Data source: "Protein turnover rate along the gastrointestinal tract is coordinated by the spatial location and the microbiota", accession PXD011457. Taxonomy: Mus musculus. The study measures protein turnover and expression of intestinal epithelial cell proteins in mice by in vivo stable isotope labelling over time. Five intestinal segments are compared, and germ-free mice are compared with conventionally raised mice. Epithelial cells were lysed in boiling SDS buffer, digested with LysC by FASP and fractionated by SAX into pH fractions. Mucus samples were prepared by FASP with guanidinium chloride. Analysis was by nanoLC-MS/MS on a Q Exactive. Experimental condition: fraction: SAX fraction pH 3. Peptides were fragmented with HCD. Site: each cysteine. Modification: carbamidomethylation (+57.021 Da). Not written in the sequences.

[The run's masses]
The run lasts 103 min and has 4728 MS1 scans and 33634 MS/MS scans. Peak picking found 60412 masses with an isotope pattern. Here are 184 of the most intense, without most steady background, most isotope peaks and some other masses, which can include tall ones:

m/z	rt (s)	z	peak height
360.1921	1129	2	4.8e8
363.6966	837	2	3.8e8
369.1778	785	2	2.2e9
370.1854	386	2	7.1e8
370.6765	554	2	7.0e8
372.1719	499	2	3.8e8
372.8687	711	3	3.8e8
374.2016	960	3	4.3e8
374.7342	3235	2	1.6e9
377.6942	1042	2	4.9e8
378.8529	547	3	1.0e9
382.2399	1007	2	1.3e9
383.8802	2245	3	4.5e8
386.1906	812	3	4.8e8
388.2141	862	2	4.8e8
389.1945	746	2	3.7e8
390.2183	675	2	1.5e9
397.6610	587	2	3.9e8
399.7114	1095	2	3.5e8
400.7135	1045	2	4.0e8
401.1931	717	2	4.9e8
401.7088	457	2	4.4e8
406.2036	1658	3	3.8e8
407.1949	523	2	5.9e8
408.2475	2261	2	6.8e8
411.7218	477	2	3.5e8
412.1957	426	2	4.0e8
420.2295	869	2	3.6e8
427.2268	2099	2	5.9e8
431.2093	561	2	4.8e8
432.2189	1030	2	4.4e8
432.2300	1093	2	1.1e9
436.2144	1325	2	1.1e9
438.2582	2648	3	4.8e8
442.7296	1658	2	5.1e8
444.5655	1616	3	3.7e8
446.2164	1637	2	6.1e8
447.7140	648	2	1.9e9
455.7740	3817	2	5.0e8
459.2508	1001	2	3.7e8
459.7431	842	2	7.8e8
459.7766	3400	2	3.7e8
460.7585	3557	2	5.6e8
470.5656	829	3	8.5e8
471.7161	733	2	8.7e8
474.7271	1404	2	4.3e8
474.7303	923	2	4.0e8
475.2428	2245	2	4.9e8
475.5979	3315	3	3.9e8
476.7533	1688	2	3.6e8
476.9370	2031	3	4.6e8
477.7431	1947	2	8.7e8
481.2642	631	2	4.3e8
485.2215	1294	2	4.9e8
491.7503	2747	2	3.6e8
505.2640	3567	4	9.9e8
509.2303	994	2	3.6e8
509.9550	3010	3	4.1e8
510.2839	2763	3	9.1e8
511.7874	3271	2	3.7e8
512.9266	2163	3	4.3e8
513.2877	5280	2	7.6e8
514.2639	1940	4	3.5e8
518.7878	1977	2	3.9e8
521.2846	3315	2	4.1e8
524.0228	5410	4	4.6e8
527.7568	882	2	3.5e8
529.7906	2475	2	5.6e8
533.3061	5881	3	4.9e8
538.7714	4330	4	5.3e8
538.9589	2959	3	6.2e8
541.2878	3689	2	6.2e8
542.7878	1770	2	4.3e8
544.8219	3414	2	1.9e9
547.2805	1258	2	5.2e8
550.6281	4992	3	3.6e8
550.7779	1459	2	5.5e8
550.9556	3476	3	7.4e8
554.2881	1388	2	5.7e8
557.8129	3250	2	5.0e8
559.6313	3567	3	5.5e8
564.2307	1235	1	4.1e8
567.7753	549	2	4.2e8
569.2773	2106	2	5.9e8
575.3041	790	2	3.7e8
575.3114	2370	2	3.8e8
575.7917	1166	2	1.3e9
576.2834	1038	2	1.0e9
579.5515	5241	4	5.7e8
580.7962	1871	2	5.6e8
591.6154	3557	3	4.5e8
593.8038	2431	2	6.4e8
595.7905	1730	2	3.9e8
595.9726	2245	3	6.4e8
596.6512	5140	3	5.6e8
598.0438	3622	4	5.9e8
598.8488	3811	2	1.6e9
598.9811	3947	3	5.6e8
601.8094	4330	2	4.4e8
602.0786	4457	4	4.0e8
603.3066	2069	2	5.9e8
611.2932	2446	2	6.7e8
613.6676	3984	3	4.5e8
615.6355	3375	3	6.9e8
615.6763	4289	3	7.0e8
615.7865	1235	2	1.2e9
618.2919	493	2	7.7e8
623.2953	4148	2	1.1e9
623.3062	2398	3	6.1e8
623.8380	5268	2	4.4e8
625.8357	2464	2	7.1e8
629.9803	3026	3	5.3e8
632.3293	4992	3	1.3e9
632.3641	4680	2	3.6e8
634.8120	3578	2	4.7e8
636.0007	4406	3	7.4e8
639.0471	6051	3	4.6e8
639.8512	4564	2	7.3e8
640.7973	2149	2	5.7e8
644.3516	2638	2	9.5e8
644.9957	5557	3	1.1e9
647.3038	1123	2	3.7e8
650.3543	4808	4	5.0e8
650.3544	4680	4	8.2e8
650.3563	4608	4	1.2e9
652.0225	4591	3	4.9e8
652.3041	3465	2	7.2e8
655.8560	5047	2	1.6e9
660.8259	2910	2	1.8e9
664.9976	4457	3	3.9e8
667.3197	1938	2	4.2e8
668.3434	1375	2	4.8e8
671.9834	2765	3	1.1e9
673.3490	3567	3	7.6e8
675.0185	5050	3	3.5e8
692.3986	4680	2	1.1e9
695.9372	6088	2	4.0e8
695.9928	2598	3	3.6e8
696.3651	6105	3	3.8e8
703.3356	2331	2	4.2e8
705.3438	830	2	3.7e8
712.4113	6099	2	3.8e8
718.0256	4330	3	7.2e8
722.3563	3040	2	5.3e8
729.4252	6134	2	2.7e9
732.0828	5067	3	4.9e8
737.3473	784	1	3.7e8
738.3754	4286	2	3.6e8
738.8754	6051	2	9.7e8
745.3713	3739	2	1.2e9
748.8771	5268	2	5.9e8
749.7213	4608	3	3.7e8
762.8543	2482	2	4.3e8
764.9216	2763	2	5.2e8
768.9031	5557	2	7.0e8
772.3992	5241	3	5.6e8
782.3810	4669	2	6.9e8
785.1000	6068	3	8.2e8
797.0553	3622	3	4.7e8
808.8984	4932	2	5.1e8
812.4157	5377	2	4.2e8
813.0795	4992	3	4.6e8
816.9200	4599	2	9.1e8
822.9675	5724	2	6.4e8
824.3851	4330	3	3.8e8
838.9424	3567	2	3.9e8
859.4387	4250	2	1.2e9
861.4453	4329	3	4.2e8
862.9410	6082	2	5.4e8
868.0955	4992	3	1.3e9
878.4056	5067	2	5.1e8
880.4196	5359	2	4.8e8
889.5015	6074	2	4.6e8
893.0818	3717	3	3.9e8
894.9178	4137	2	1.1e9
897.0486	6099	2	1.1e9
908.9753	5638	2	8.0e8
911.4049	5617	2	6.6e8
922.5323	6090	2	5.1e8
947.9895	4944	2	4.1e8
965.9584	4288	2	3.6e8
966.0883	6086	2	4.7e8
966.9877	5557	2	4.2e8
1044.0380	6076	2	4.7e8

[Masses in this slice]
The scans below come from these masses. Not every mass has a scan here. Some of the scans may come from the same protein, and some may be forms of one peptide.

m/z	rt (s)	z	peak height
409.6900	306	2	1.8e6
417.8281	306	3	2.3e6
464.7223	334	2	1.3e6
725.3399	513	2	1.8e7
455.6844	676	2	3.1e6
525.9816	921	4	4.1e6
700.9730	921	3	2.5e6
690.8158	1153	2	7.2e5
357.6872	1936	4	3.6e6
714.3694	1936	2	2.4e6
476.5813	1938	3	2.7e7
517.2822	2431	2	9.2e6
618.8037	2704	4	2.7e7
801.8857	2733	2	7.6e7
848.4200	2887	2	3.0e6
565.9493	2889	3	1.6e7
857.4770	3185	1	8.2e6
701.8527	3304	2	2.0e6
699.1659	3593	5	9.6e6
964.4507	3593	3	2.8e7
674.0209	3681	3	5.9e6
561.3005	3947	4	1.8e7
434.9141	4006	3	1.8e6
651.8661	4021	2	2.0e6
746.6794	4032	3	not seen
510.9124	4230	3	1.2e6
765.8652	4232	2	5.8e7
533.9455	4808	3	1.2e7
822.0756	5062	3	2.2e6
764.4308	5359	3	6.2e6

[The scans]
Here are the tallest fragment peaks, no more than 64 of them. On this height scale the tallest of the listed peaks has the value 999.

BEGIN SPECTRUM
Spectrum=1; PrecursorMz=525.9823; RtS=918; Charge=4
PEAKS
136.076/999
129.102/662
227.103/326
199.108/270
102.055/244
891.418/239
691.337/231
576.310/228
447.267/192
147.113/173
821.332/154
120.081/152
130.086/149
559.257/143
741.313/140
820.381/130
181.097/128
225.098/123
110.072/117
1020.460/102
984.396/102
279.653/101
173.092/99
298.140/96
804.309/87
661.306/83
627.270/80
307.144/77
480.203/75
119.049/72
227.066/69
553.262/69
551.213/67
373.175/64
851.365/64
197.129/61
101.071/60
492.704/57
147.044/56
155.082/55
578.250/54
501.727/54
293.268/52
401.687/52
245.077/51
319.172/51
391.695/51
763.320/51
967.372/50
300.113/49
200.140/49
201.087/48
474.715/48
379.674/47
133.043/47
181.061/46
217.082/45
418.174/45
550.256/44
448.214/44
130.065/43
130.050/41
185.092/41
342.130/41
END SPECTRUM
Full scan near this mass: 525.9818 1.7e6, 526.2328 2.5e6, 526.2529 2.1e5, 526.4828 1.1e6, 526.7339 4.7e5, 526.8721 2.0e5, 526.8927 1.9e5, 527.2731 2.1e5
Interpretation: YCRFNQDPEAEDEGRSK (prob. 99%)
Protein: Arginyl-tRNA--protein transferase 1 (Ate1, Q9Z2A5)
Labelled peaks:
- y1+, 147.113
- y4+, 447.267
- y5+, 576.310
- y6+, 691.337
- y7+, 820.381
- y8+, 891.418
- y9+, 1020.460
- y10++, 559.257
- y10+++, 373.175
- b3+, 480.203
- b4+, 627.270
- b5+, 741.313
- b7+, 984.396
- b7++, 492.704
- y1-H2O+, 129.102
- y1-NH3+, 130.086
- y5-H2O++, 279.653
- y7-H2O++, 401.687
- y9-H2O++, 501.727
- y10-H2O++, 550.256
- b6-H2O+, 851.365
- b7-NH3+, 967.372
- int(EA-CO), 173.092
- int(PE-CO), 199.108
- int(EA), 201.087
- int(ED-CO), 217.082
- int(ED-H2O), 227.066
- int(PE), 227.103
- int(ED), 245.077
- int(PEA), 298.140
- int(DPE), 342.130
- int(CRFN), 578.250
- immonium Q, 101.071
- immonium E, 102.055
- immonium F, 120.081
- immonium C(cam), 133.043
- immonium Y, 136.076

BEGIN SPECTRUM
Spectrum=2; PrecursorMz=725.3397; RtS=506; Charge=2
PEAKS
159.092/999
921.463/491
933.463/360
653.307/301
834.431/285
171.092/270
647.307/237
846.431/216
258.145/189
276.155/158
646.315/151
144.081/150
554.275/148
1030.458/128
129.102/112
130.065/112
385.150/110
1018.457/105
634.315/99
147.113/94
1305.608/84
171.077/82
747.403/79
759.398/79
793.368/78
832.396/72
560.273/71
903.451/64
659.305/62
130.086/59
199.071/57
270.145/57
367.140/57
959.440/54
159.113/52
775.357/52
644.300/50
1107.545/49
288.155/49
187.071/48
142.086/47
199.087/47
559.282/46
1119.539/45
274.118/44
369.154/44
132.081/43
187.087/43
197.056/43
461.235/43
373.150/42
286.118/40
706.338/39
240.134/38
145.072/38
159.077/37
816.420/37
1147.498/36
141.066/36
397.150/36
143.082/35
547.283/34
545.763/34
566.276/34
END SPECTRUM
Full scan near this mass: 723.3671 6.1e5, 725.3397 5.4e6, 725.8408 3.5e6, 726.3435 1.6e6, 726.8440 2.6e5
Interpretation: KEGSSPKEDTEDK (prob. 60%)
Protein: Adipocyte enhancer-binding protein 1 (Aebp1, Q640N1), if the peptide is right
Labelled peaks:
- y1+, 147.113
- b2+, 258.145
- y1-H2O+, 129.102
- y1-NH3+, 130.086
- y9-H2O+, 1030.458
- b2-H2O+, 240.134

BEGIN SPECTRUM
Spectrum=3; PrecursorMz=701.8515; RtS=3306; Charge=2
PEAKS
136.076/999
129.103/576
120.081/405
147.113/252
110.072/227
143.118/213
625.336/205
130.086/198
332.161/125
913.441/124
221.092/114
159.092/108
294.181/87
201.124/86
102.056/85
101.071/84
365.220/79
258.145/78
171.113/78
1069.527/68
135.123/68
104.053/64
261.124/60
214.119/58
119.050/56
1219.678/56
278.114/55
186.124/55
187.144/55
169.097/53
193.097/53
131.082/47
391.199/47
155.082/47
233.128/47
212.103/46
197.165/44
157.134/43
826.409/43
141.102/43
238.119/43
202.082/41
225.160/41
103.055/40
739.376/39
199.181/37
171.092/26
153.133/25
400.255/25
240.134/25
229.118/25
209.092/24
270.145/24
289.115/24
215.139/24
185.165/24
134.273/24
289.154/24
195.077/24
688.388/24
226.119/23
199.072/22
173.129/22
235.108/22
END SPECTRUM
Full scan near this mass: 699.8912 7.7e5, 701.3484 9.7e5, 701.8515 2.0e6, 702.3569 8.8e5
Interpretation: GLYGVSSNPYAFK (prob. 99%)
Protein: Terminal uridylyltransferase 7 (Tut7, Q5BLK4)
Labelled peaks:
- y1+, 147.113
- y2+, 294.181
- y3+, 365.220
- y5+, 625.336
- y6+, 739.376
- y7+, 826.409
- y8+, 913.441
- y10+, 1069.527
- b2+, 171.113
- b4+, 391.199
- y1-H2O+, 129.103
- y1-NH3+, 130.086
- a2+, 143.118
- int(YG-CO), 193.097
- int(SN), 202.082
- int(NP), 212.103
- int(YG), 221.092
- int(PY-CO), 233.128
- int(YA), 235.108
- int(PY), 261.124
- int(SSN), 289.115
- int(PYA), 332.161
- immonium F, 120.081
- immonium Y, 136.076

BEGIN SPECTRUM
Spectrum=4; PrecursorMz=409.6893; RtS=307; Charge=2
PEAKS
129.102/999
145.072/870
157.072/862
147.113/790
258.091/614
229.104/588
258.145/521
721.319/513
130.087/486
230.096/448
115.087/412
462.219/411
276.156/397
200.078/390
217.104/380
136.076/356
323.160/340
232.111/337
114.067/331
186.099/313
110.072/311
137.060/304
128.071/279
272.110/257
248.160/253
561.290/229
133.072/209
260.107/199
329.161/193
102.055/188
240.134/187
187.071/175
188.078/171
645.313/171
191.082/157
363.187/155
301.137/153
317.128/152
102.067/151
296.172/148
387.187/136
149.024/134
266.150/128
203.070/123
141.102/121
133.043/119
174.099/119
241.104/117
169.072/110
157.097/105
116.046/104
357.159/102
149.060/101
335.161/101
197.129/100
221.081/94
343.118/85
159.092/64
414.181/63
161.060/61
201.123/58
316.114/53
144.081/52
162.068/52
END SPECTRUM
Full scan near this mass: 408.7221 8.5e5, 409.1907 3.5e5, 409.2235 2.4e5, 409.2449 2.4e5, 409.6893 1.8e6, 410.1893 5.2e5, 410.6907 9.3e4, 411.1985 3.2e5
Interpretation: PCVGEEK (prob. 99%)
Protein: DnaJ homolog subfamily C member 11 (Dnajc11, Q5U458)
Labelled peaks:
- y1+, 147.113
- y2+, 276.156
- y4+, 462.219
- y5+, 561.290
- y6+, 721.319
- b2+, 258.091
- b3+, 357.159
- b4+, 414.181
- y1-H2O+, 129.102
- y1-NH3+, 130.087
- y2-H2O+, 258.145
- y3-H2O+, 387.187
- a2+, 230.096
- a3+, 329.161
- int(GEE), 316.114
- int(CVG), 317.128
- immonium E, 102.055
- immonium C(cam), 133.043

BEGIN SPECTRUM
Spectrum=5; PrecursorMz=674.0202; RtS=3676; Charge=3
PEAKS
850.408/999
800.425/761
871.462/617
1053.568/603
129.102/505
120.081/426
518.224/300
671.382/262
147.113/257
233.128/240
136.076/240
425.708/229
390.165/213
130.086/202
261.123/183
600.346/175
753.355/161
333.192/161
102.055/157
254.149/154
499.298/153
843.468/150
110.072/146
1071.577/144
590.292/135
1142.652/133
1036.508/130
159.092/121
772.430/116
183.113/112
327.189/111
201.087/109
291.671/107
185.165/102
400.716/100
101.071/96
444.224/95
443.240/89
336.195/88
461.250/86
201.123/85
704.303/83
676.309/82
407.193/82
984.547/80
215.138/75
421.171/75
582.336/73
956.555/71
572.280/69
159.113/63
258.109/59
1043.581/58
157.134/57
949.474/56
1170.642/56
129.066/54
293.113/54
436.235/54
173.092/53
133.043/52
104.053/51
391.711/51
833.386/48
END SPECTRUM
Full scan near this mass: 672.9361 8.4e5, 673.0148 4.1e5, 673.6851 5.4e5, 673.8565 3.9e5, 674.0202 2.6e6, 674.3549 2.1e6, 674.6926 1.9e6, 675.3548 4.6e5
Interpretation: RTIQTAEALSVPYEQWK (prob. 99%)
Protein: 6-phosphofructo-2-kinase/fructose-2,6-bisphosphatase 4 (Pfkfb4, Q6DTY7)
Labelled peaks:
- y1+, 147.113
- y2+, 333.192
- y3+, 461.250
- y4+, 590.292
- y5+, 753.355
- y6+, 850.408
- y6++, 425.708
- y7+, 949.474
- y8+, 1036.508
- b4+, 499.298
- b5+, 600.346
- b6+, 671.382
- b6++, 336.195
- b7+, 800.425
- b7++, 400.716
- b8+, 871.462
- b8++, 436.235
- b9+, 984.547
- b10+, 1071.577
- b11+, 1170.642
- y1-H2O+, 129.102
- y1-NH3+, 130.086
- y3-H2O+, 443.240
- y3-NH3+, 444.224
- y4-H2O+, 572.280
- y6-NH3+, 833.386
- b5-H2O+, 582.336
- b5-H2O++, 291.671
- b6-H2O++, 327.189
- b7-H2O++, 391.711
- b10-H2O+, 1053.568
- a7+, 772.430
- a8+, 843.468
- a9+, 956.555
- a10+, 1043.581
- a11+, 1142.652
- int(TA), 173.092
- int(LS-H2O), 183.113
- int(AE), 201.087
- int(LS), 201.123
- int(TI), 215.138
- int(PY-CO), 233.128
- int(EQ), 258.109
- int(PY), 261.123
- int(YE), 293.113
- int(PYE), 390.165
- int(YEQ), 421.171
- int(PYEQ), 518.224
- int(PYEQW), 704.303
- immonium Q, 101.071
- immonium E, 102.055
- immonium Y, 136.076
- immonium W, 159.092

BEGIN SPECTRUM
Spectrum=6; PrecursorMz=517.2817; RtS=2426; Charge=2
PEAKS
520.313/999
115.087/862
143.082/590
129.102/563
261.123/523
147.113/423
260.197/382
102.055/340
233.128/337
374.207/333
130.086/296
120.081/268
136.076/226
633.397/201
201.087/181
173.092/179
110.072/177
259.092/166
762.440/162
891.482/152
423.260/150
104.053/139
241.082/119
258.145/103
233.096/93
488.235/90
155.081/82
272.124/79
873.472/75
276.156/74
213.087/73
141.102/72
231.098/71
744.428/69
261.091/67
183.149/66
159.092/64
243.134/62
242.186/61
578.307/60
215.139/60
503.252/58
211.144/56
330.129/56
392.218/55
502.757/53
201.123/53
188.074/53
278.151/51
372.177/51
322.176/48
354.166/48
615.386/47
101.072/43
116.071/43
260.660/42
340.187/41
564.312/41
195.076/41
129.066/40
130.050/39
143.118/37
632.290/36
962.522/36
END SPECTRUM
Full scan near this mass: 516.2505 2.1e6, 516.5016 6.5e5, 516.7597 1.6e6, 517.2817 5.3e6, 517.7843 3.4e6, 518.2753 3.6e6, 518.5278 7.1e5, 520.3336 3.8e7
Interpretation: AAEELPYLK (prob. 99%)
Protein: 6-phosphofructo-2-kinase/fructose-2,6-bisphosphatase 4 (Pfkfb4, Q6DTY7)
Labelled peaks:
- y1+, 147.113
- y2+, 260.197
- y3+, 423.260
- y4+, 520.313
- y4++, 260.660
- y5+, 633.397
- y6+, 762.440
- y7+, 891.482
- y8+, 962.522
- b2+, 143.082
- b3+, 272.124
- y1-H2O+, 129.102
- y1-NH3+, 130.086
- y2-H2O+, 242.186
- y6-H2O+, 744.428
- y7-H2O+, 873.472
- a2+, 115.087
- int(AE-CO), 173.092
- int(LP-CO), 183.149
- int(AE), 201.087
- int(LP), 211.144
- int(EL-CO), 215.139
- int(EE-CO), 231.098
- int(PY-CO), 233.128
- int(EE-H2O), 241.082
- int(EL), 243.134
- int(EE), 259.092
- int(PY), 261.123
- int(ELP-H2O), 322.176
- int(AEE), 330.129
- int(ELP), 340.187
- int(EEL-H2O), 354.166
- int(EEL), 372.177
- int(LPY), 374.207
- int(ELPY), 503.252
- immonium E, 102.055
- immonium Y, 136.076

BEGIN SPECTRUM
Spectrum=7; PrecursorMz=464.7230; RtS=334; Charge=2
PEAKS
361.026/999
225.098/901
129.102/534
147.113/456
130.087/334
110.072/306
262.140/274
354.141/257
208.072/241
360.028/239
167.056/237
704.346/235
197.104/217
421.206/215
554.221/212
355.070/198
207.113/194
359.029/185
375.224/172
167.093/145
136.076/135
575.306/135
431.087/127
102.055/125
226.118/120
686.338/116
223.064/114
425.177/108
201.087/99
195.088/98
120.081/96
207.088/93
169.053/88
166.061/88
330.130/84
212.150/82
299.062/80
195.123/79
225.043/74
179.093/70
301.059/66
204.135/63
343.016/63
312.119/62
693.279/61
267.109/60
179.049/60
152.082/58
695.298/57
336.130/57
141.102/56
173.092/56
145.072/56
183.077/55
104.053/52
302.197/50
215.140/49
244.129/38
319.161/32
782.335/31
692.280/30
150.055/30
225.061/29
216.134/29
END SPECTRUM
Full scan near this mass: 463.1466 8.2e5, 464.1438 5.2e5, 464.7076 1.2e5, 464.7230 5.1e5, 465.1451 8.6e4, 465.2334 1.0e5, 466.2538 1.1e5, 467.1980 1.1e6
Interpretation: SHEAELDK (prob. 99%)
Protein: Rho GTPase-activating protein 26 (Arhgap26, Q6ZQ82)
Labelled peaks:
- y1+, 147.113
- y2+, 262.140
- y3+, 375.224
- y5+, 575.306
- y6+, 704.346
- y7++, 421.206
- b2+, 225.098
- b3+, 354.141
- b4+, 425.177
- b5+, 554.221
- b7+, 782.335
- y1-H2O+, 129.102
- y1-NH3+, 130.087
- y2-H2O+, 244.129
- y6-H2O+, 686.338
- b2-H2O+, 207.088
- b3-H2O+, 336.130
- a2+, 197.104
- int(EA-CO), 173.092
- int(EA-H2O), 183.077
- int(EA), 201.087
- int(HE), 267.109
- int(EAE-H2O), 312.119
- int(EAE), 330.130
- immonium E, 102.055
- immonium H, 110.072

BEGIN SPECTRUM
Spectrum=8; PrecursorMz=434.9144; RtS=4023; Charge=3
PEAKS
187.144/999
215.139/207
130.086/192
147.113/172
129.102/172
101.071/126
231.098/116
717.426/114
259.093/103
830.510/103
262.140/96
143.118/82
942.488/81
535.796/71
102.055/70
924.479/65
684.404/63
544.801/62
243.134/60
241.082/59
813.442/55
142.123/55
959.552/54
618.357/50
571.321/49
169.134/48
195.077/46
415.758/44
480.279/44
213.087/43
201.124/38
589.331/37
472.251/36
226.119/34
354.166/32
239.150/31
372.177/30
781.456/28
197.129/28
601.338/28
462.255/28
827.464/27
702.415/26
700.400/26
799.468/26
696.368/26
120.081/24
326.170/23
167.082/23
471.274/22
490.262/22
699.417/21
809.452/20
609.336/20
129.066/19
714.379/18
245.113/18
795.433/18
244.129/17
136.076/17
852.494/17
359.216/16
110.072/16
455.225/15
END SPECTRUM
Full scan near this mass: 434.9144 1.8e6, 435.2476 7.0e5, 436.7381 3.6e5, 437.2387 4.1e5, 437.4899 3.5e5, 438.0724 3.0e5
Interpretation: TLEEIVRSLDK (prob. 99%)
Protein: Type II inositol 1,4,5-trisphosphate 5-phosphatase (Inpp5b, Q8K337)
Labelled peaks:
- y1+, 147.113
- y2+, 262.140
- y4+, 462.255
- y5+, 618.357
- y6+, 717.426
- y6++, 359.216
- y7+, 830.510
- y7++, 415.758
- y8+, 959.552
- y8++, 480.279
- y9++, 544.801
- y10++, 601.338
- b2+, 215.139
- y1-H2O+, 129.102
- y1-NH3+, 130.086
- y2-H2O+, 244.129
- y2-NH3+, 245.113
- y6-H2O+, 699.417
- y6-NH3+, 700.400
- y8-H2O++, 471.274
- y9-H2O++, 535.796
- b2-H2O+, 197.129
- b3-H2O+, 326.170
- a2+, 187.144
- int(SL), 201.124
- int(EE-CO), 231.098
- int(EE-H2O), 241.082
- int(LE), 243.134
- int(EE), 259.093
- int(LEE-H2O), 354.166
- int(LEE), 372.177
- int(RSLD), 472.251
- immonium E, 102.055

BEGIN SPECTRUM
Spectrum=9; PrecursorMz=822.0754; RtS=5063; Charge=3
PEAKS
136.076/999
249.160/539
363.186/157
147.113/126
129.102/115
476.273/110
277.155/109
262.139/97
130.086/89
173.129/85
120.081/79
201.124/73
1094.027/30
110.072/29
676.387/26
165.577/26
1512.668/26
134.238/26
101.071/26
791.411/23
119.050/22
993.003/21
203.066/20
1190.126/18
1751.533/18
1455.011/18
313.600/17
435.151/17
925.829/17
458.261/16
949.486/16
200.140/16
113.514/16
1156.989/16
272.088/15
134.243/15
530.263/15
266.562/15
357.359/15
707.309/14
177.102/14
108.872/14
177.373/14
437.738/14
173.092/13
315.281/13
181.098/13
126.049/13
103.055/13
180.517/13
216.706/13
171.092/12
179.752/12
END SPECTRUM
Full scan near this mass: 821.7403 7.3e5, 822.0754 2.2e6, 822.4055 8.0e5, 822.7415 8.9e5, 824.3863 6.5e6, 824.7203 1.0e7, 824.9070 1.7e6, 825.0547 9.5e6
Interpretation: YLSDSYSPRSLAGFQDSILTDK selected as M+1 (prob. 90%)
Protein: Conserved oligomeric Golgi complex subunit 7 (Cog7, Q3UM29)
Labelled peaks:
- y1+, 147.113
- y2+, 262.139
- y3+, 363.186
- y4+, 476.273
- y6+, 676.387
- y7+, 791.411
- y17++, 949.486
- y18++, 993.003
- y20++, 1094.027
- b2+, 277.155
- y1-H2O+, 129.102
- y1-NH3+, 130.086
- y3-H2O++, 173.092
- y4-H2O+, 458.261
- a2+, 249.160
- int(LS-CO), 173.129
- int(LS), 201.124
- int(SD), 203.066
- immonium Q, 101.071
- immonium F, 120.081
- immonium Y, 136.076

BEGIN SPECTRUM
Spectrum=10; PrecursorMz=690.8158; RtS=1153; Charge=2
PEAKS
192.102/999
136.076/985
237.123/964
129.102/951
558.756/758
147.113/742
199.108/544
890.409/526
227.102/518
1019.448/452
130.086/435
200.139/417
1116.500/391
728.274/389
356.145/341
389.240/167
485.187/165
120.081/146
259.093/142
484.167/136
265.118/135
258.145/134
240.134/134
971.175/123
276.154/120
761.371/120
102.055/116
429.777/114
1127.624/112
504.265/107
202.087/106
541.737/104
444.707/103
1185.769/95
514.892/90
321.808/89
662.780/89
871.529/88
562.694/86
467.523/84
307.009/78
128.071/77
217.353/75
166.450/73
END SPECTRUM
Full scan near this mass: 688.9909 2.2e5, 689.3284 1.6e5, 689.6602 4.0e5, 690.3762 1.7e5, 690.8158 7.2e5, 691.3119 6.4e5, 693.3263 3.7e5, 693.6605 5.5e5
Interpretation: YTPEEEQDLEK (prob. 99%)
Protein: Protein ITPRID2 (Itprid2, Q922B9)
Labelled peaks:
- y1+, 147.113
- y2+, 276.154
- y3+, 389.240
- y4+, 504.265
- y6+, 761.371
- y7+, 890.409
- y8+, 1019.448
- y9+, 1116.500
- y9++, 558.756
- b2+, 265.118
- y1-H2O+, 129.102
- y1-NH3+, 130.086
- y2-H2O+, 258.145
- a2+, 237.123
- int(TP), 199.108
- int(PE), 227.102
- int(EE), 259.093
- int(PEE), 356.145
- int(PEEE), 485.187
- int(PEEEQD), 728.274
- immonium E, 102.055
- immonium Y, 136.076

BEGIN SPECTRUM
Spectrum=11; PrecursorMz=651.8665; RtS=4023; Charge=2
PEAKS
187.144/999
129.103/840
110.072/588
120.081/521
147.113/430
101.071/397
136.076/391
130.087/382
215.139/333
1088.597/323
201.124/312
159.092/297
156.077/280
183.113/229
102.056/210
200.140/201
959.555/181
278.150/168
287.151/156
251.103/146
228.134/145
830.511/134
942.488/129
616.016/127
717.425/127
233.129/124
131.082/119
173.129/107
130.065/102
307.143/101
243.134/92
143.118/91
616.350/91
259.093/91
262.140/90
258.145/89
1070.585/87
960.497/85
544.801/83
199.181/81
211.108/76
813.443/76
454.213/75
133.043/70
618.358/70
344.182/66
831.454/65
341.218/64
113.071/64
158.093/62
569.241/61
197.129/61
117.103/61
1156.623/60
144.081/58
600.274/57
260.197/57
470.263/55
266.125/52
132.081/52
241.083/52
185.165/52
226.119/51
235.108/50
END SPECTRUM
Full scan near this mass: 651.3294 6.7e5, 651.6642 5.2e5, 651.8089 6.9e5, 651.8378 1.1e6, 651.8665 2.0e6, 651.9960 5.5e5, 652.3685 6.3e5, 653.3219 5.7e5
Same neutral mass as scan 8, in a different charge state and at about the same time. Recurring here: scan 8's b2+, y1+, y2+, y5+, y6+, y7+, y8+ and y9++.
Interpretation: TLEEIVRSLDK (prob. 99%)
Protein: Type II inositol 1,4,5-trisphosphate 5-phosphatase (Inpp5b, Q8K337)
Labelled peaks:
- y1+, 147.113
- y2+, 262.140
- y5+, 618.358
- y6+, 717.425
- y7+, 830.511
- y8+, 959.555
- y9+, 1088.597
- y9++, 544.801
- b2+, 215.139
- b3+, 344.182
- b10+, 1156.623
- y1-H2O+, 129.103
- y1-NH3+, 130.087
- y9-H2O+, 1070.585
- b2-H2O+, 197.129
- a2+, 187.144
- immonium E, 102.056

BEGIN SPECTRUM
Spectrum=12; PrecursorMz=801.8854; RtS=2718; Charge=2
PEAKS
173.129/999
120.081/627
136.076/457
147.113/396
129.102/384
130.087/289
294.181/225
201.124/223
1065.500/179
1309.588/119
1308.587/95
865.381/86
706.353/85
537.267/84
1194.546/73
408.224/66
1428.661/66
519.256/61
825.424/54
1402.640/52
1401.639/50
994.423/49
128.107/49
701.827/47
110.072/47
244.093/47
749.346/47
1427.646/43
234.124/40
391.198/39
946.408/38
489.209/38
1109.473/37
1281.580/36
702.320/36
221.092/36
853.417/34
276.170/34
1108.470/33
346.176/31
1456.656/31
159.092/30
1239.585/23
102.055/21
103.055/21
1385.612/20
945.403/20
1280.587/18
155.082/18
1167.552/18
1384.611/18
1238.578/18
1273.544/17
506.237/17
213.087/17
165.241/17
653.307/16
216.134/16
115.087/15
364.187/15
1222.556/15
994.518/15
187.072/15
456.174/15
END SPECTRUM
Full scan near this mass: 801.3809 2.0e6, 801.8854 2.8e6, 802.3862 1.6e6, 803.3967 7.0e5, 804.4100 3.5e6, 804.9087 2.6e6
Interpretation: unassigned

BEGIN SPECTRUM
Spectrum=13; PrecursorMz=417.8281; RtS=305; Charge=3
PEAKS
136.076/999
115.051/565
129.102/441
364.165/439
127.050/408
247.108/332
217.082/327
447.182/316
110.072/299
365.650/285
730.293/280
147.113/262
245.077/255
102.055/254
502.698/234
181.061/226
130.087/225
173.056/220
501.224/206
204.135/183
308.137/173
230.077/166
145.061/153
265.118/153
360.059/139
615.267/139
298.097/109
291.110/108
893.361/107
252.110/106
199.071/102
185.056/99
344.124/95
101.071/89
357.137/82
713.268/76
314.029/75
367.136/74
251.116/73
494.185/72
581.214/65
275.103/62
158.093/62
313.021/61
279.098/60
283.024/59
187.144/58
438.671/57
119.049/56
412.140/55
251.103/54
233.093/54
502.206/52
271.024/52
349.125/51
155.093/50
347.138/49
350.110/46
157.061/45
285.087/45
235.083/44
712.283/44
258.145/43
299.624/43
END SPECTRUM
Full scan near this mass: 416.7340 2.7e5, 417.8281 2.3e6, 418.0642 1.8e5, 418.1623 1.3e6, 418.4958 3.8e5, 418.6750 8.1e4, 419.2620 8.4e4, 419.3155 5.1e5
Interpretation: GGDEYDNHCGK (prob. 99%)
Protein: Cation-dependent mannose-6-phosphate receptor (M6pr, P24668)
Labelled peaks:
- y1+, 147.113
- y2+, 204.135
- y3+, 364.165
- y4+, 501.224
- y4++, 251.116
- y5+, 615.267
- y5++, 308.137
- y6+, 730.293
- y6++, 365.650
- y7+, 893.361
- y7++, 447.182
- b2+, 115.051
- b3+, 230.077
- y1-H2O+, 129.102
- y1-NH3+, 130.087
- y3-NH3+, 347.138
- y5-NH3++, 299.624
- y6-H2O+, 712.283
- y6-NH3+, 713.268
- y6-NH3++, 357.137
- y7-NH3++, 438.671
- y8-H2O++, 502.698
- int(GD-CO), 145.061
- int(GD), 173.056
- int(DE-CO), 217.082
- int(DE), 245.077
- int(YD-CO), 251.103
- int(NH), 252.110
- int(YD), 279.098
- int(HC), 298.097
- int(DNH), 367.136
- int(NHC), 412.140
- immonium E, 102.055
- immonium H, 110.072
- immonium Y, 136.076

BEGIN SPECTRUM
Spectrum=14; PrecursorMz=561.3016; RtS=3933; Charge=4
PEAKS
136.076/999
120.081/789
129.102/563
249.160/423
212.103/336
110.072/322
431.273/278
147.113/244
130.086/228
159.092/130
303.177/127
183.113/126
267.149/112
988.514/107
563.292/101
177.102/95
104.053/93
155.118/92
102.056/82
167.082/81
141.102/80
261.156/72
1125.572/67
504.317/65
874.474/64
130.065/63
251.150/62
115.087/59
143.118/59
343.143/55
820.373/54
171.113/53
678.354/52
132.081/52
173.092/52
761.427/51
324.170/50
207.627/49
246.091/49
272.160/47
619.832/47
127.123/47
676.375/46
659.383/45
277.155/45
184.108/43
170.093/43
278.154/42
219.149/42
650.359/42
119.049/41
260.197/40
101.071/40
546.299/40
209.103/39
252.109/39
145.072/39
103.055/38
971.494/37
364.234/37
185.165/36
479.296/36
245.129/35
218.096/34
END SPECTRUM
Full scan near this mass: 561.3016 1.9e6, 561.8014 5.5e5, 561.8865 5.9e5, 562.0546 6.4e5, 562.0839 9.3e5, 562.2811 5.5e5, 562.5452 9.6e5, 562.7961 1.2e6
Interpretation: no reliable match

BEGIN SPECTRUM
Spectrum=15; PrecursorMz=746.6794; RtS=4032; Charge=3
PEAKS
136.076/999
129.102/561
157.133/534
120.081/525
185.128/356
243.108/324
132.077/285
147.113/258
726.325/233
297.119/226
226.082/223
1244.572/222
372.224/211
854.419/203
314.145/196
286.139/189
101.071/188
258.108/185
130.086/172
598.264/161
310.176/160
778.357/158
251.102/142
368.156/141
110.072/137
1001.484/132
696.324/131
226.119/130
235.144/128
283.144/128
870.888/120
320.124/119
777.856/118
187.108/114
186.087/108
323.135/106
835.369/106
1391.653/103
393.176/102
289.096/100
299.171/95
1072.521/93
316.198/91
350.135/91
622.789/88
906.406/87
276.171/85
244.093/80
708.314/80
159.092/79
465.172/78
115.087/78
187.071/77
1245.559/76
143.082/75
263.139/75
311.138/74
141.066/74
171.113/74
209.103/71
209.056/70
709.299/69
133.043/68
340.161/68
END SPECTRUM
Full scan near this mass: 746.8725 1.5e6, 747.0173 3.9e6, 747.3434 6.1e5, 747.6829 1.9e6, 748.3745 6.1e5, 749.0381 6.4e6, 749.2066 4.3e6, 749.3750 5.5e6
Interpretation: LANQAADYFGDAFKQCQYK (prob. 99%)
Protein: Programmed cell death 6-interacting protein (Pdcd6ip, Q9WU78)
Labelled peaks:
- y1+, 147.113
- y2+, 310.176
- y4+, 598.264
- y5+, 726.325
- y6+, 854.419
- y7+, 1001.484
- y8+, 1072.521
- y10+, 1244.572
- y10++, 622.789
- y11+, 1391.653
- y11++, 696.324
- y12++, 777.856
- y13++, 835.369
- y14++, 870.888
- y15++, 906.406
- b2+, 185.128
- b3+, 299.171
- y1-H2O+, 129.102
- y1-NH3+, 130.086
- y5-NH3+, 709.299
- a2+, 157.133
- int(AA-CO), 115.087
- int(AA), 143.082
- int(AN), 186.087
- int(AD), 187.071
- int(NQ), 243.108
- int(GDA), 244.093
- int(AAD), 258.108
- int(FK), 276.171
- int(YF-CO), 283.144
- int(QC), 289.096
- int(YF), 311.138
- int(ANQ), 314.145
- int(FGD), 320.124
- int(ADY), 350.135
- immonium Q, 101.071
- immonium F, 120.081
- immonium C(cam), 133.043
- immonium Y, 136.076
- y12++ 13C, 778.357

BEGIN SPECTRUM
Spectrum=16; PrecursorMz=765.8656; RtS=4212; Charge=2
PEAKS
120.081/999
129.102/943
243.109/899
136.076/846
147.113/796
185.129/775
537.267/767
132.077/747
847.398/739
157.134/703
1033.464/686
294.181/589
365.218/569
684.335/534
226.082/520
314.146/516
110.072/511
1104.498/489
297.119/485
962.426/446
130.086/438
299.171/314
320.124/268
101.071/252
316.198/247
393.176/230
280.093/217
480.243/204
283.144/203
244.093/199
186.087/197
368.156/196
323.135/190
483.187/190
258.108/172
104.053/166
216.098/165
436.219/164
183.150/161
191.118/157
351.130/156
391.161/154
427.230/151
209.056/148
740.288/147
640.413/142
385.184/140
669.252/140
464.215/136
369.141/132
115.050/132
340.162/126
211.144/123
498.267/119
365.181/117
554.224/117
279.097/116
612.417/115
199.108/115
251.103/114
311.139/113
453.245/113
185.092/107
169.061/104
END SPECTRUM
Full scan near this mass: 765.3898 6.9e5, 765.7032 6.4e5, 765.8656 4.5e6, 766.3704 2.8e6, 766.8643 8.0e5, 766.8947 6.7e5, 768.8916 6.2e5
Against scan 15, the neutral mass is about 707.30 Da lighter. Recurring here: scan 15's b2+, b3+ and y1+. Moved by the same mass: that scan's y7+ to 294.181 (y2+ here), y8+ to 365.218 (y3+ here), y10+ to 537.267 (y5+ here).
Interpretation: LANQAADYFGDAFK (prob. 99%)
Protein: Programmed cell death 6-interacting protein (Pdcd6ip, Q9WU78)
Labelled peaks:
- y1+, 147.113
- y2+, 294.181
- y3+, 365.218
- y4+, 480.243
- y5+, 537.267
- y8+, 962.426
- y9+, 1033.464
- y10+, 1104.498
- b2+, 185.129
- b3+, 299.171
- b4+, 427.230
- b5+, 498.267
- b7+, 684.335
- b8+, 847.398
- y1-H2O+, 129.102
- y1-NH3+, 130.086
- a2+, 157.134
- int(AN), 186.087
- int(NQ), 243.109
- int(GDA), 244.093
- int(DY-CO), 251.103
- int(AAD), 258.108
- int(DY), 279.097
- int(YF-CO), 283.144
- int(YF), 311.139
- int(ANQ), 314.146
- int(FGD), 320.124
- int(ANQA), 385.184
- int(FGDA), 391.161
- int(DYFG), 483.187
- immonium Q, 101.071
- immonium F, 120.081
- immonium Y, 136.076

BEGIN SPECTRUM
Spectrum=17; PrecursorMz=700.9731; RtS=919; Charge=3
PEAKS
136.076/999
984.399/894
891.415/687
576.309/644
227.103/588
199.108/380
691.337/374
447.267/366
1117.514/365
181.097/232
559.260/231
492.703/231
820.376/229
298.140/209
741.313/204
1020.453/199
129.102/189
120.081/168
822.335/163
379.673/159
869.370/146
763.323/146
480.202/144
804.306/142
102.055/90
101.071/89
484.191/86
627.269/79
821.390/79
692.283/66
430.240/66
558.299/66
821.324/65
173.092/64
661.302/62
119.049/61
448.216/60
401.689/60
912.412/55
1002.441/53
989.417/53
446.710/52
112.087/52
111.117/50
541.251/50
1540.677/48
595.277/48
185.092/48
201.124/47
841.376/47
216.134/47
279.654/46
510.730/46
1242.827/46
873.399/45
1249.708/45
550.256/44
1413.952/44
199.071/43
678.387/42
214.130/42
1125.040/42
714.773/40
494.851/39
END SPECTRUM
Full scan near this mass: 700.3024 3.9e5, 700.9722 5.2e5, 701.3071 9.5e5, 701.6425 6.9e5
The same neutral mass as scan 1, at another charge and at about the same time. Shared peaks include scan 1's b7++, y4+, y5+, y6+, y7+, y8+, y9+ and y10++.
Interpretation: YCRFNQDPEAEDEGRSK (prob. 99%)
Protein: Arginyl-tRNA--protein transferase 1 (Ate1, Q9Z2A5)
Labelled peaks:
- y4+, 447.267
- y5+, 576.309
- y6+, 691.337
- y7+, 820.376
- y8+, 891.415
- y9+, 1020.453
- y9++, 510.730
- y10+, 1117.514
- y10++, 559.260
- b3+, 480.202
- b4+, 627.269
- b5+, 741.313
- b6+, 869.370
- b7+, 984.399
- b7++, 492.703
- y1-H2O+, 129.102
- y2-H2O+, 216.134
- y4-NH3+, 430.240
- y5-H2O+, 558.299
- y5-H2O++, 279.654
- y7-H2O++, 401.689
- y8-H2O+, 873.399
- y9-H2O+, 1002.441
- y10-H2O++, 550.256
- b7-NH3++, 484.191
- a6+, 841.376
- int(PE-CO), 199.108
- int(GR), 214.130
- int(PE), 227.103
- int(PEA), 298.140
- immonium Q, 101.071
- immonium E, 102.055
- immonium R-NH3, 112.087
- immonium F, 120.081
- immonium Y, 136.076

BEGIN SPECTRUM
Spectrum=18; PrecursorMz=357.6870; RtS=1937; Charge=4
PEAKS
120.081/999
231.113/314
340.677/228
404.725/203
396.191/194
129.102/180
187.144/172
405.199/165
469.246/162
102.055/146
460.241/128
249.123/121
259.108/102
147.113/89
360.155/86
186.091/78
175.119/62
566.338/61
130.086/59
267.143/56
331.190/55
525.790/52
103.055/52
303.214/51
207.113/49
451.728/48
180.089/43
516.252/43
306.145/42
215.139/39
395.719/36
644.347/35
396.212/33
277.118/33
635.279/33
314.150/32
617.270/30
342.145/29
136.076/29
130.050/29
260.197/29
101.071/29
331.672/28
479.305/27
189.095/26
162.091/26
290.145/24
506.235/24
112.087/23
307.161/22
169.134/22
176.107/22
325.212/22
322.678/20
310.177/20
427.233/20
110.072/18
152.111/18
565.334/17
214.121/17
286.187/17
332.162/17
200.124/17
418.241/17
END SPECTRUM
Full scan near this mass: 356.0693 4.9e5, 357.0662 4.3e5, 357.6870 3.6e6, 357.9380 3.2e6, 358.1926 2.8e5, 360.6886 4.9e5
Interpretation: EFTLEFSRDRK (prob. 99%)
Protein: Sarcoplasmic/endoplasmic reticulum calcium ATPase 2 (Atp2a2, O55143) (or a close relative)
Labelled peaks:
- y1+, 147.113
- y2+, 303.214
- y2++, 152.111
- y3+, 418.241
- y5++, 331.190
- y6++, 404.725
- y7++, 469.246
- y8++, 525.790
- b2+, 277.118
- y1-H2O+, 129.102
- y1-NH3+, 130.086
- y2-NH3+, 286.187
- y5-NH3+, 644.347
- y5-NH3++, 322.678
- y6-H2O++, 395.719
- y6-NH3++, 396.212
- y7-H2O++, 460.241
- b2-H2O+, 259.108
- b3-H2O+, 360.155
- a1+, 102.055
- a2+, 249.123
- int(TL-CO), 187.144
- int(TL), 215.139
- int(FSRD), 506.235
- immonium R-NH3, 112.087
- immonium F, 120.081

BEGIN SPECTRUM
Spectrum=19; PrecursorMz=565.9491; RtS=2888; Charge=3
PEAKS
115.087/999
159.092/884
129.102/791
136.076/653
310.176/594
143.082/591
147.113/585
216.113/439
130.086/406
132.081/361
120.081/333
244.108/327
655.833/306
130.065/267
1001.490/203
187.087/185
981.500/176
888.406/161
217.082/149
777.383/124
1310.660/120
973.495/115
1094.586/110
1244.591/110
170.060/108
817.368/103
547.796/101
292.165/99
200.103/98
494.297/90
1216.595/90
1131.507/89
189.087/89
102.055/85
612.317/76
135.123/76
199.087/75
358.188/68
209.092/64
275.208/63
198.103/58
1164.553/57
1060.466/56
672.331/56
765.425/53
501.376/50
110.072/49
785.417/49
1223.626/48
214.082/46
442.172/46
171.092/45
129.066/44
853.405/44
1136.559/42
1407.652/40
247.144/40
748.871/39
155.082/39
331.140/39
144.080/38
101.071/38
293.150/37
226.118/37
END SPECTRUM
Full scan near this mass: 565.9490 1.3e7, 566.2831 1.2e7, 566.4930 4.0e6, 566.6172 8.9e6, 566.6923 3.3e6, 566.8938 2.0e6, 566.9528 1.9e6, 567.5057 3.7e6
Interpretation: AAGWSELSERDAIYK (prob. 99%)
Protein: Pterin-4-alpha-carbinolamine dehydratase 2 (Pcbd2, Q9CZL5)
Labelled peaks:
- y1+, 147.113
- y2+, 310.176
- y4+, 494.297
- y6+, 765.425
- y8+, 981.500
- y9+, 1094.586
- y9++, 547.796
- y10+, 1223.626
- y10++, 612.317
- y11+, 1310.660
- y11++, 655.833
- y12++, 748.871
- y13++, 777.383
- b2+, 143.082
- b3+, 200.103
- y1-H2O+, 129.102
- y1-NH3+, 130.086
- y2-H2O+, 292.165
- y2-NH3+, 293.150
- a2+, 115.087
- int(AG-CO), 101.071
- int(AG), 129.066
- int(SE-CO), 189.087
- int(GW-CO), 216.113
- int(SE), 217.082
- int(GW), 244.108
- int(GWS), 331.140
- immonium E, 102.055
- immonium Y, 136.076
- immonium W, 159.092

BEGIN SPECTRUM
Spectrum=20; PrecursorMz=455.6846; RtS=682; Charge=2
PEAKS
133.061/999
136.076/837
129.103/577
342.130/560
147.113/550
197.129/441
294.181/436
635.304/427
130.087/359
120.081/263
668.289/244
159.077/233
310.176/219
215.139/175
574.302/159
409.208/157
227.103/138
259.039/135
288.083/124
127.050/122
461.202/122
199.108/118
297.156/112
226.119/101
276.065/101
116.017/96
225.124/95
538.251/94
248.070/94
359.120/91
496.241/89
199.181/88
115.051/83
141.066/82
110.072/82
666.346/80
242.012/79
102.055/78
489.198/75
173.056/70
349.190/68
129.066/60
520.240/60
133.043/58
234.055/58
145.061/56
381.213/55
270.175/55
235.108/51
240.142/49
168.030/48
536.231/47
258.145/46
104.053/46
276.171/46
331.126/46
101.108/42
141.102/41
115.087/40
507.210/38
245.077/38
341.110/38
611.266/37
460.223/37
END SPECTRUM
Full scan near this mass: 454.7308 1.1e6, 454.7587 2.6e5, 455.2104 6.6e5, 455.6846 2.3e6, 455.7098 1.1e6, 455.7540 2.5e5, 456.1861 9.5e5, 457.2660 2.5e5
Interpretation: DCPEDFK (prob. 99%)
Protein: Terminal uridylyltransferase 7 (Tut7, Q5BLK4)
Labelled peaks:
- y1+, 147.113
- y2+, 294.181
- y3+, 409.208
- y4+, 538.251
- y5+, 635.304
- b2+, 276.065
- y1-H2O+, 129.103
- y1-NH3+, 130.087
- y2-H2O+, 276.171
- y4-H2O+, 520.240
- a2+, 248.070
- int(PED), 342.130
- int(PEDF), 489.198
- immonium K, 101.108
- immonium E, 102.055
- immonium F, 120.081
- immonium C(cam), 133.043

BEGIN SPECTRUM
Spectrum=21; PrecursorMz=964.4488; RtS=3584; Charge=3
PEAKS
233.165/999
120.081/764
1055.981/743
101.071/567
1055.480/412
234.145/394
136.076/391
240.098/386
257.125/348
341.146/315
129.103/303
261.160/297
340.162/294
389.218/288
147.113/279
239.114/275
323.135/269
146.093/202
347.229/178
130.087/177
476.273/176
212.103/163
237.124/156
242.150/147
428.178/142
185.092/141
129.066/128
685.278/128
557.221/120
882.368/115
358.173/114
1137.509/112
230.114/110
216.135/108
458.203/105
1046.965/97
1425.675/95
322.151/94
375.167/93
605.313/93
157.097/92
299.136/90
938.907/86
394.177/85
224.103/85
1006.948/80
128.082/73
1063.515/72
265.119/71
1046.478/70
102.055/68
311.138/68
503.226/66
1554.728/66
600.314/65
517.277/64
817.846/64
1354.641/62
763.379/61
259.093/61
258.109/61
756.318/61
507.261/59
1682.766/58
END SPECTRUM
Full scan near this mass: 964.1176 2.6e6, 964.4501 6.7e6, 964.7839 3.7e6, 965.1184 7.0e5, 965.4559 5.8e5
Interpretation: FIQQTYPSGGEEQAQYCRAAEELSK selected as M+1 (prob. 98%)
Protein: Programmed cell death 6-interacting protein (Pdcd6ip, Q9WU78)
Labelled peaks:
- y1+, 147.113
- y2+, 234.145
- y3+, 347.229
- y4+, 476.273
- y5+, 605.313
- y9+, 1063.515
- y11+, 1354.641
- y12+, 1425.675
- y14+, 1682.766
- y18++, 1006.948
- y19++, 1055.480
- b2+, 261.160
- b3+, 389.218
- b4+, 517.277
- y1-H2O+, 129.103
- y1-NH3+, 130.087
- y2-H2O+, 216.135
- y19-NH3++, 1046.965
- b5-H2O+, 600.314
- b6-H2O+, 763.379
- a2+, 233.165
- int(PS-CO), 157.097
- int(PS), 185.092
- int(QT-H2O), 212.103
- int(QT), 230.114
- int(TY-CO), 237.124
- int(EQ-H2O), 240.098
- int(IQ), 242.150
- int(QQ), 257.125
- int(EQ), 258.109
- int(EE), 259.093
- int(TY), 265.119
- int(PSGG), 299.136
- int(QQT-H2O), 340.162
- int(QQT), 358.173
- int(PSGGE), 428.178
- int(PSGGEE), 557.221
- immonium Q, 101.071
- immonium E, 102.055
- immonium F, 120.081
- immonium Y, 136.076
- y19++ 13C, 1055.981

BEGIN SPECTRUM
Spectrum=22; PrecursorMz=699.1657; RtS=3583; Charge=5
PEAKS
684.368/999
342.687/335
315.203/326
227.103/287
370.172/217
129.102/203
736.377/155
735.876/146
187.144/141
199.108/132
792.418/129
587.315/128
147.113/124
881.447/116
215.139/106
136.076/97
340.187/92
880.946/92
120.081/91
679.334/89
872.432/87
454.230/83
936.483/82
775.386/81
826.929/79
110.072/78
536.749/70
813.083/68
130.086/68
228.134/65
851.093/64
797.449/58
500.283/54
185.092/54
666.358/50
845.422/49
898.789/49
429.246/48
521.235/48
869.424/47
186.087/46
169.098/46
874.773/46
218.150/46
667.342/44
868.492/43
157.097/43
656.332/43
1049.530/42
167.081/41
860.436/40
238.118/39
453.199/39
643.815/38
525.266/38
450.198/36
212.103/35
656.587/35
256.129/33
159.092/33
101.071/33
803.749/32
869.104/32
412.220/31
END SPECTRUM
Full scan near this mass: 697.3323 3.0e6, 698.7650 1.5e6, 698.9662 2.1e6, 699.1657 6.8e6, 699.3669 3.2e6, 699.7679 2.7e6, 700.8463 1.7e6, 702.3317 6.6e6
Interpretation: ERYQSHRDTIALLCKPEPELNAAIPSANPAK selected as M+2 (prob. 98%)
Protein: Programmed cell death 6-interacting protein (Pdcd6ip, Q9WU78)
Labelled peaks:
- y1+, 147.113
- y2+, 218.150
- y3+, 315.203
- y4+, 429.246
- y5+, 500.283
- y6+, 587.315
- y7+, 684.368
- y7++, 342.687
- y8+, 797.449
- y9+, 868.492
- b8++, 536.749
- b10++, 643.815
- b11++, 679.334
- b12++, 735.876
- b13++, 792.418
- b14++, 872.432
- b15++, 936.483
- b17++, 1049.530
- b19+++, 775.386
- b20+++, 813.083
- b21+++, 851.093
- b22+++, 874.773
- y1-H2O+, 129.102
- y1-NH3+, 130.086
- y4-NH3+, 412.220
- y7-H2O+, 666.358
- y7-NH3+, 667.342
- int(PS-CO), 157.097
- int(PS-H2O), 167.081
- int(PA), 169.098
- int(PS), 185.092
- int(NA), 186.087
- int(TI-CO), 187.144
- int(PE-CO), 199.108
- int(NP), 212.103
- int(TI), 215.139
- int(PE), 227.103
- int(LN), 228.134
- int(PSA-H2O), 238.118
- int(PSA), 256.129
- int(PEL), 340.187
- int(PSAN), 370.172
- int(PEPE), 453.199
- int(PELN), 454.230
- int(PELNA), 525.266
- immonium Q, 101.071
- immonium H, 110.072
- immonium Y, 136.076
- b12++ 13C, 736.377

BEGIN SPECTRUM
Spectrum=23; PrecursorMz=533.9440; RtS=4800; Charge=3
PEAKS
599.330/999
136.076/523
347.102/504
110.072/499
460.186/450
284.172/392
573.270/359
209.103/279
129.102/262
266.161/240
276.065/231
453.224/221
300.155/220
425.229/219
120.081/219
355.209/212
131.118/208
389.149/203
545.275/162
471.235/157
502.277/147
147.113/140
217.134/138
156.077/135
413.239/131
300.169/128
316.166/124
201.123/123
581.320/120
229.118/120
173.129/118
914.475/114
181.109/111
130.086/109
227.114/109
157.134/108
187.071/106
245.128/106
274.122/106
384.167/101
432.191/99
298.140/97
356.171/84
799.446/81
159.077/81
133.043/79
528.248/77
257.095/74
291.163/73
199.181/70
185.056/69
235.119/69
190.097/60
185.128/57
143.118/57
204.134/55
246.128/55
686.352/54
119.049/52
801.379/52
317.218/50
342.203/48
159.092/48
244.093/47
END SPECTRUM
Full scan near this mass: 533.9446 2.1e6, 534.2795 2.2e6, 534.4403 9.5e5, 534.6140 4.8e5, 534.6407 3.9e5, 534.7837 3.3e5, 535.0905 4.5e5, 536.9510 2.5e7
Interpretation: LCDALIDSIPFAHK (prob. 99%)
Protein: Terminal uridylyltransferase 7 (Tut7, Q5BLK4)
Labelled peaks:
- y1+, 147.113
- y2+, 284.172
- y3+, 355.209
- y4+, 502.277
- y5+, 599.330
- y5++, 300.169
- y7+, 799.446
- y8+, 914.475
- b2+, 274.122
- b3+, 389.149
- b4+, 460.186
- b5+, 573.270
- b6+, 686.352
- b7+, 801.379
- y1-H2O+, 129.102
- y1-NH3+, 130.086
- y2-H2O+, 266.161
- a2+, 246.128
- a4+, 432.191
- a5+, 545.275
- int(AL-CO), 157.134
- int(DA-CO), 159.077
- int(SI-CO), 173.129
- int(AH-CO), 181.109
- int(AL), 185.128
- int(DA), 187.071
- int(SI), 201.123
- int(AH), 209.103
- int(PF-CO), 217.134
- int(ID), 229.118
- int(PF), 245.128
- int(CD), 276.065
- int(DAL), 300.155
- int(PFA), 316.166
- int(LID), 342.203
- int(CDA), 347.102
- int(FAH), 356.171
- int(DALI), 413.239
- int(PFAH), 453.224
- immonium H, 110.072
- immonium F, 120.081
- immonium C(cam), 133.043

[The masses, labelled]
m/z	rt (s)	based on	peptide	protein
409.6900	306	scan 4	PCVGEEK	Dnajc11
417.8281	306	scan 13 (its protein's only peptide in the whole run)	GGDEYDNHCGK	M6pr (rests on one peptide)
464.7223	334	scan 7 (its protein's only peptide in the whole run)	SHEAELDK	Arhgap26 (rests on one peptide)
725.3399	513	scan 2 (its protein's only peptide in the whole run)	KEGSSPKEDTEDK (uncertain)	Aebp1, if the peptide is right (rests on one peptide)
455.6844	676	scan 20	DCPEDFK	Tut7
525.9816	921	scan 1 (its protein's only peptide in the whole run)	YCRFNQDPEAEDEGRSK	Ate1 (rests on one peptide)
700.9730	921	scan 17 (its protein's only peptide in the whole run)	YCRFNQDPEAEDEGRSK	Ate1 (rests on one peptide)
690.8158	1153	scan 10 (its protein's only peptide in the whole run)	YTPEEEQDLEK	Itprid2 (rests on one peptide)
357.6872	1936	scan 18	EFTLEFSRDRK	Atp2a2 (or a close relative)
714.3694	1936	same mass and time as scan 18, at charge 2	EFTLEFSRDRK	Atp2a2 (or a close relative)
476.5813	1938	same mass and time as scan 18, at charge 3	EFTLEFSRDRK	Atp2a2 (or a close relative)
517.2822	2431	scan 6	AAEELPYLK	Pfkfb4
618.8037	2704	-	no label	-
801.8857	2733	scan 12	no label	-
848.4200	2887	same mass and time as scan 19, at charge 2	AAGWSELSERDAIYK	Pcbd2
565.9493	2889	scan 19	AAGWSELSERDAIYK	Pcbd2
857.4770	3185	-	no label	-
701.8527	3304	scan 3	GLYGVSSNPYAFK	Tut7
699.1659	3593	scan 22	ERYQSHRDTIALLCKPEPELNAAIPSANPAK selected as M+2	Pdcd6ip
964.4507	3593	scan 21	FIQQTYPSGGEEQAQYCRAAEELSK selected as M+1	Pdcd6ip
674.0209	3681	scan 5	RTIQTAEALSVPYEQWK	Pfkfb4
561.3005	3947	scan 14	no label	-
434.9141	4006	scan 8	TLEEIVRSLDK	Inpp5b
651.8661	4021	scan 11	TLEEIVRSLDK	Inpp5b
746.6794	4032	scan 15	LANQAADYFGDAFKQCQYK	Pdcd6ip
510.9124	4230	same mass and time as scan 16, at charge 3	LANQAADYFGDAFK	Pdcd6ip
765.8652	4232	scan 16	LANQAADYFGDAFK	Pdcd6ip
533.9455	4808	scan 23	LCDALIDSIPFAHK	Tut7
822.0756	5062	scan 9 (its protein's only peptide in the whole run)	YLSDSYSPRSLAGFQDSILTDK selected as M+1	Cog7 (rests on one peptide)
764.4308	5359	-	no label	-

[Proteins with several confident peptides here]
- Scans 3, 20 and 23: 3 peptides of Terminal uridylyltransferase 7 (Tut7, Q5BLK4). These scans cover residues 68-80, 248-261 and 973-979 of its 1491 residues.
- Scans 5 and 6: 2 peptides of 6-phosphofructo-2-kinase/fructose-2,6-bisphosphatase 4 (Pfkfb4, Q6DTY7). These scans cover residues 306-322 and 406-414 of its 469 residues.
- Scans 15, 16, 21 and 22: 4 peptides of Programmed cell death 6-interacting protein (Pdcd6ip, Q9WU78). These scans cover residues 24-48, 216-234 and 511-541 of its 869 residues.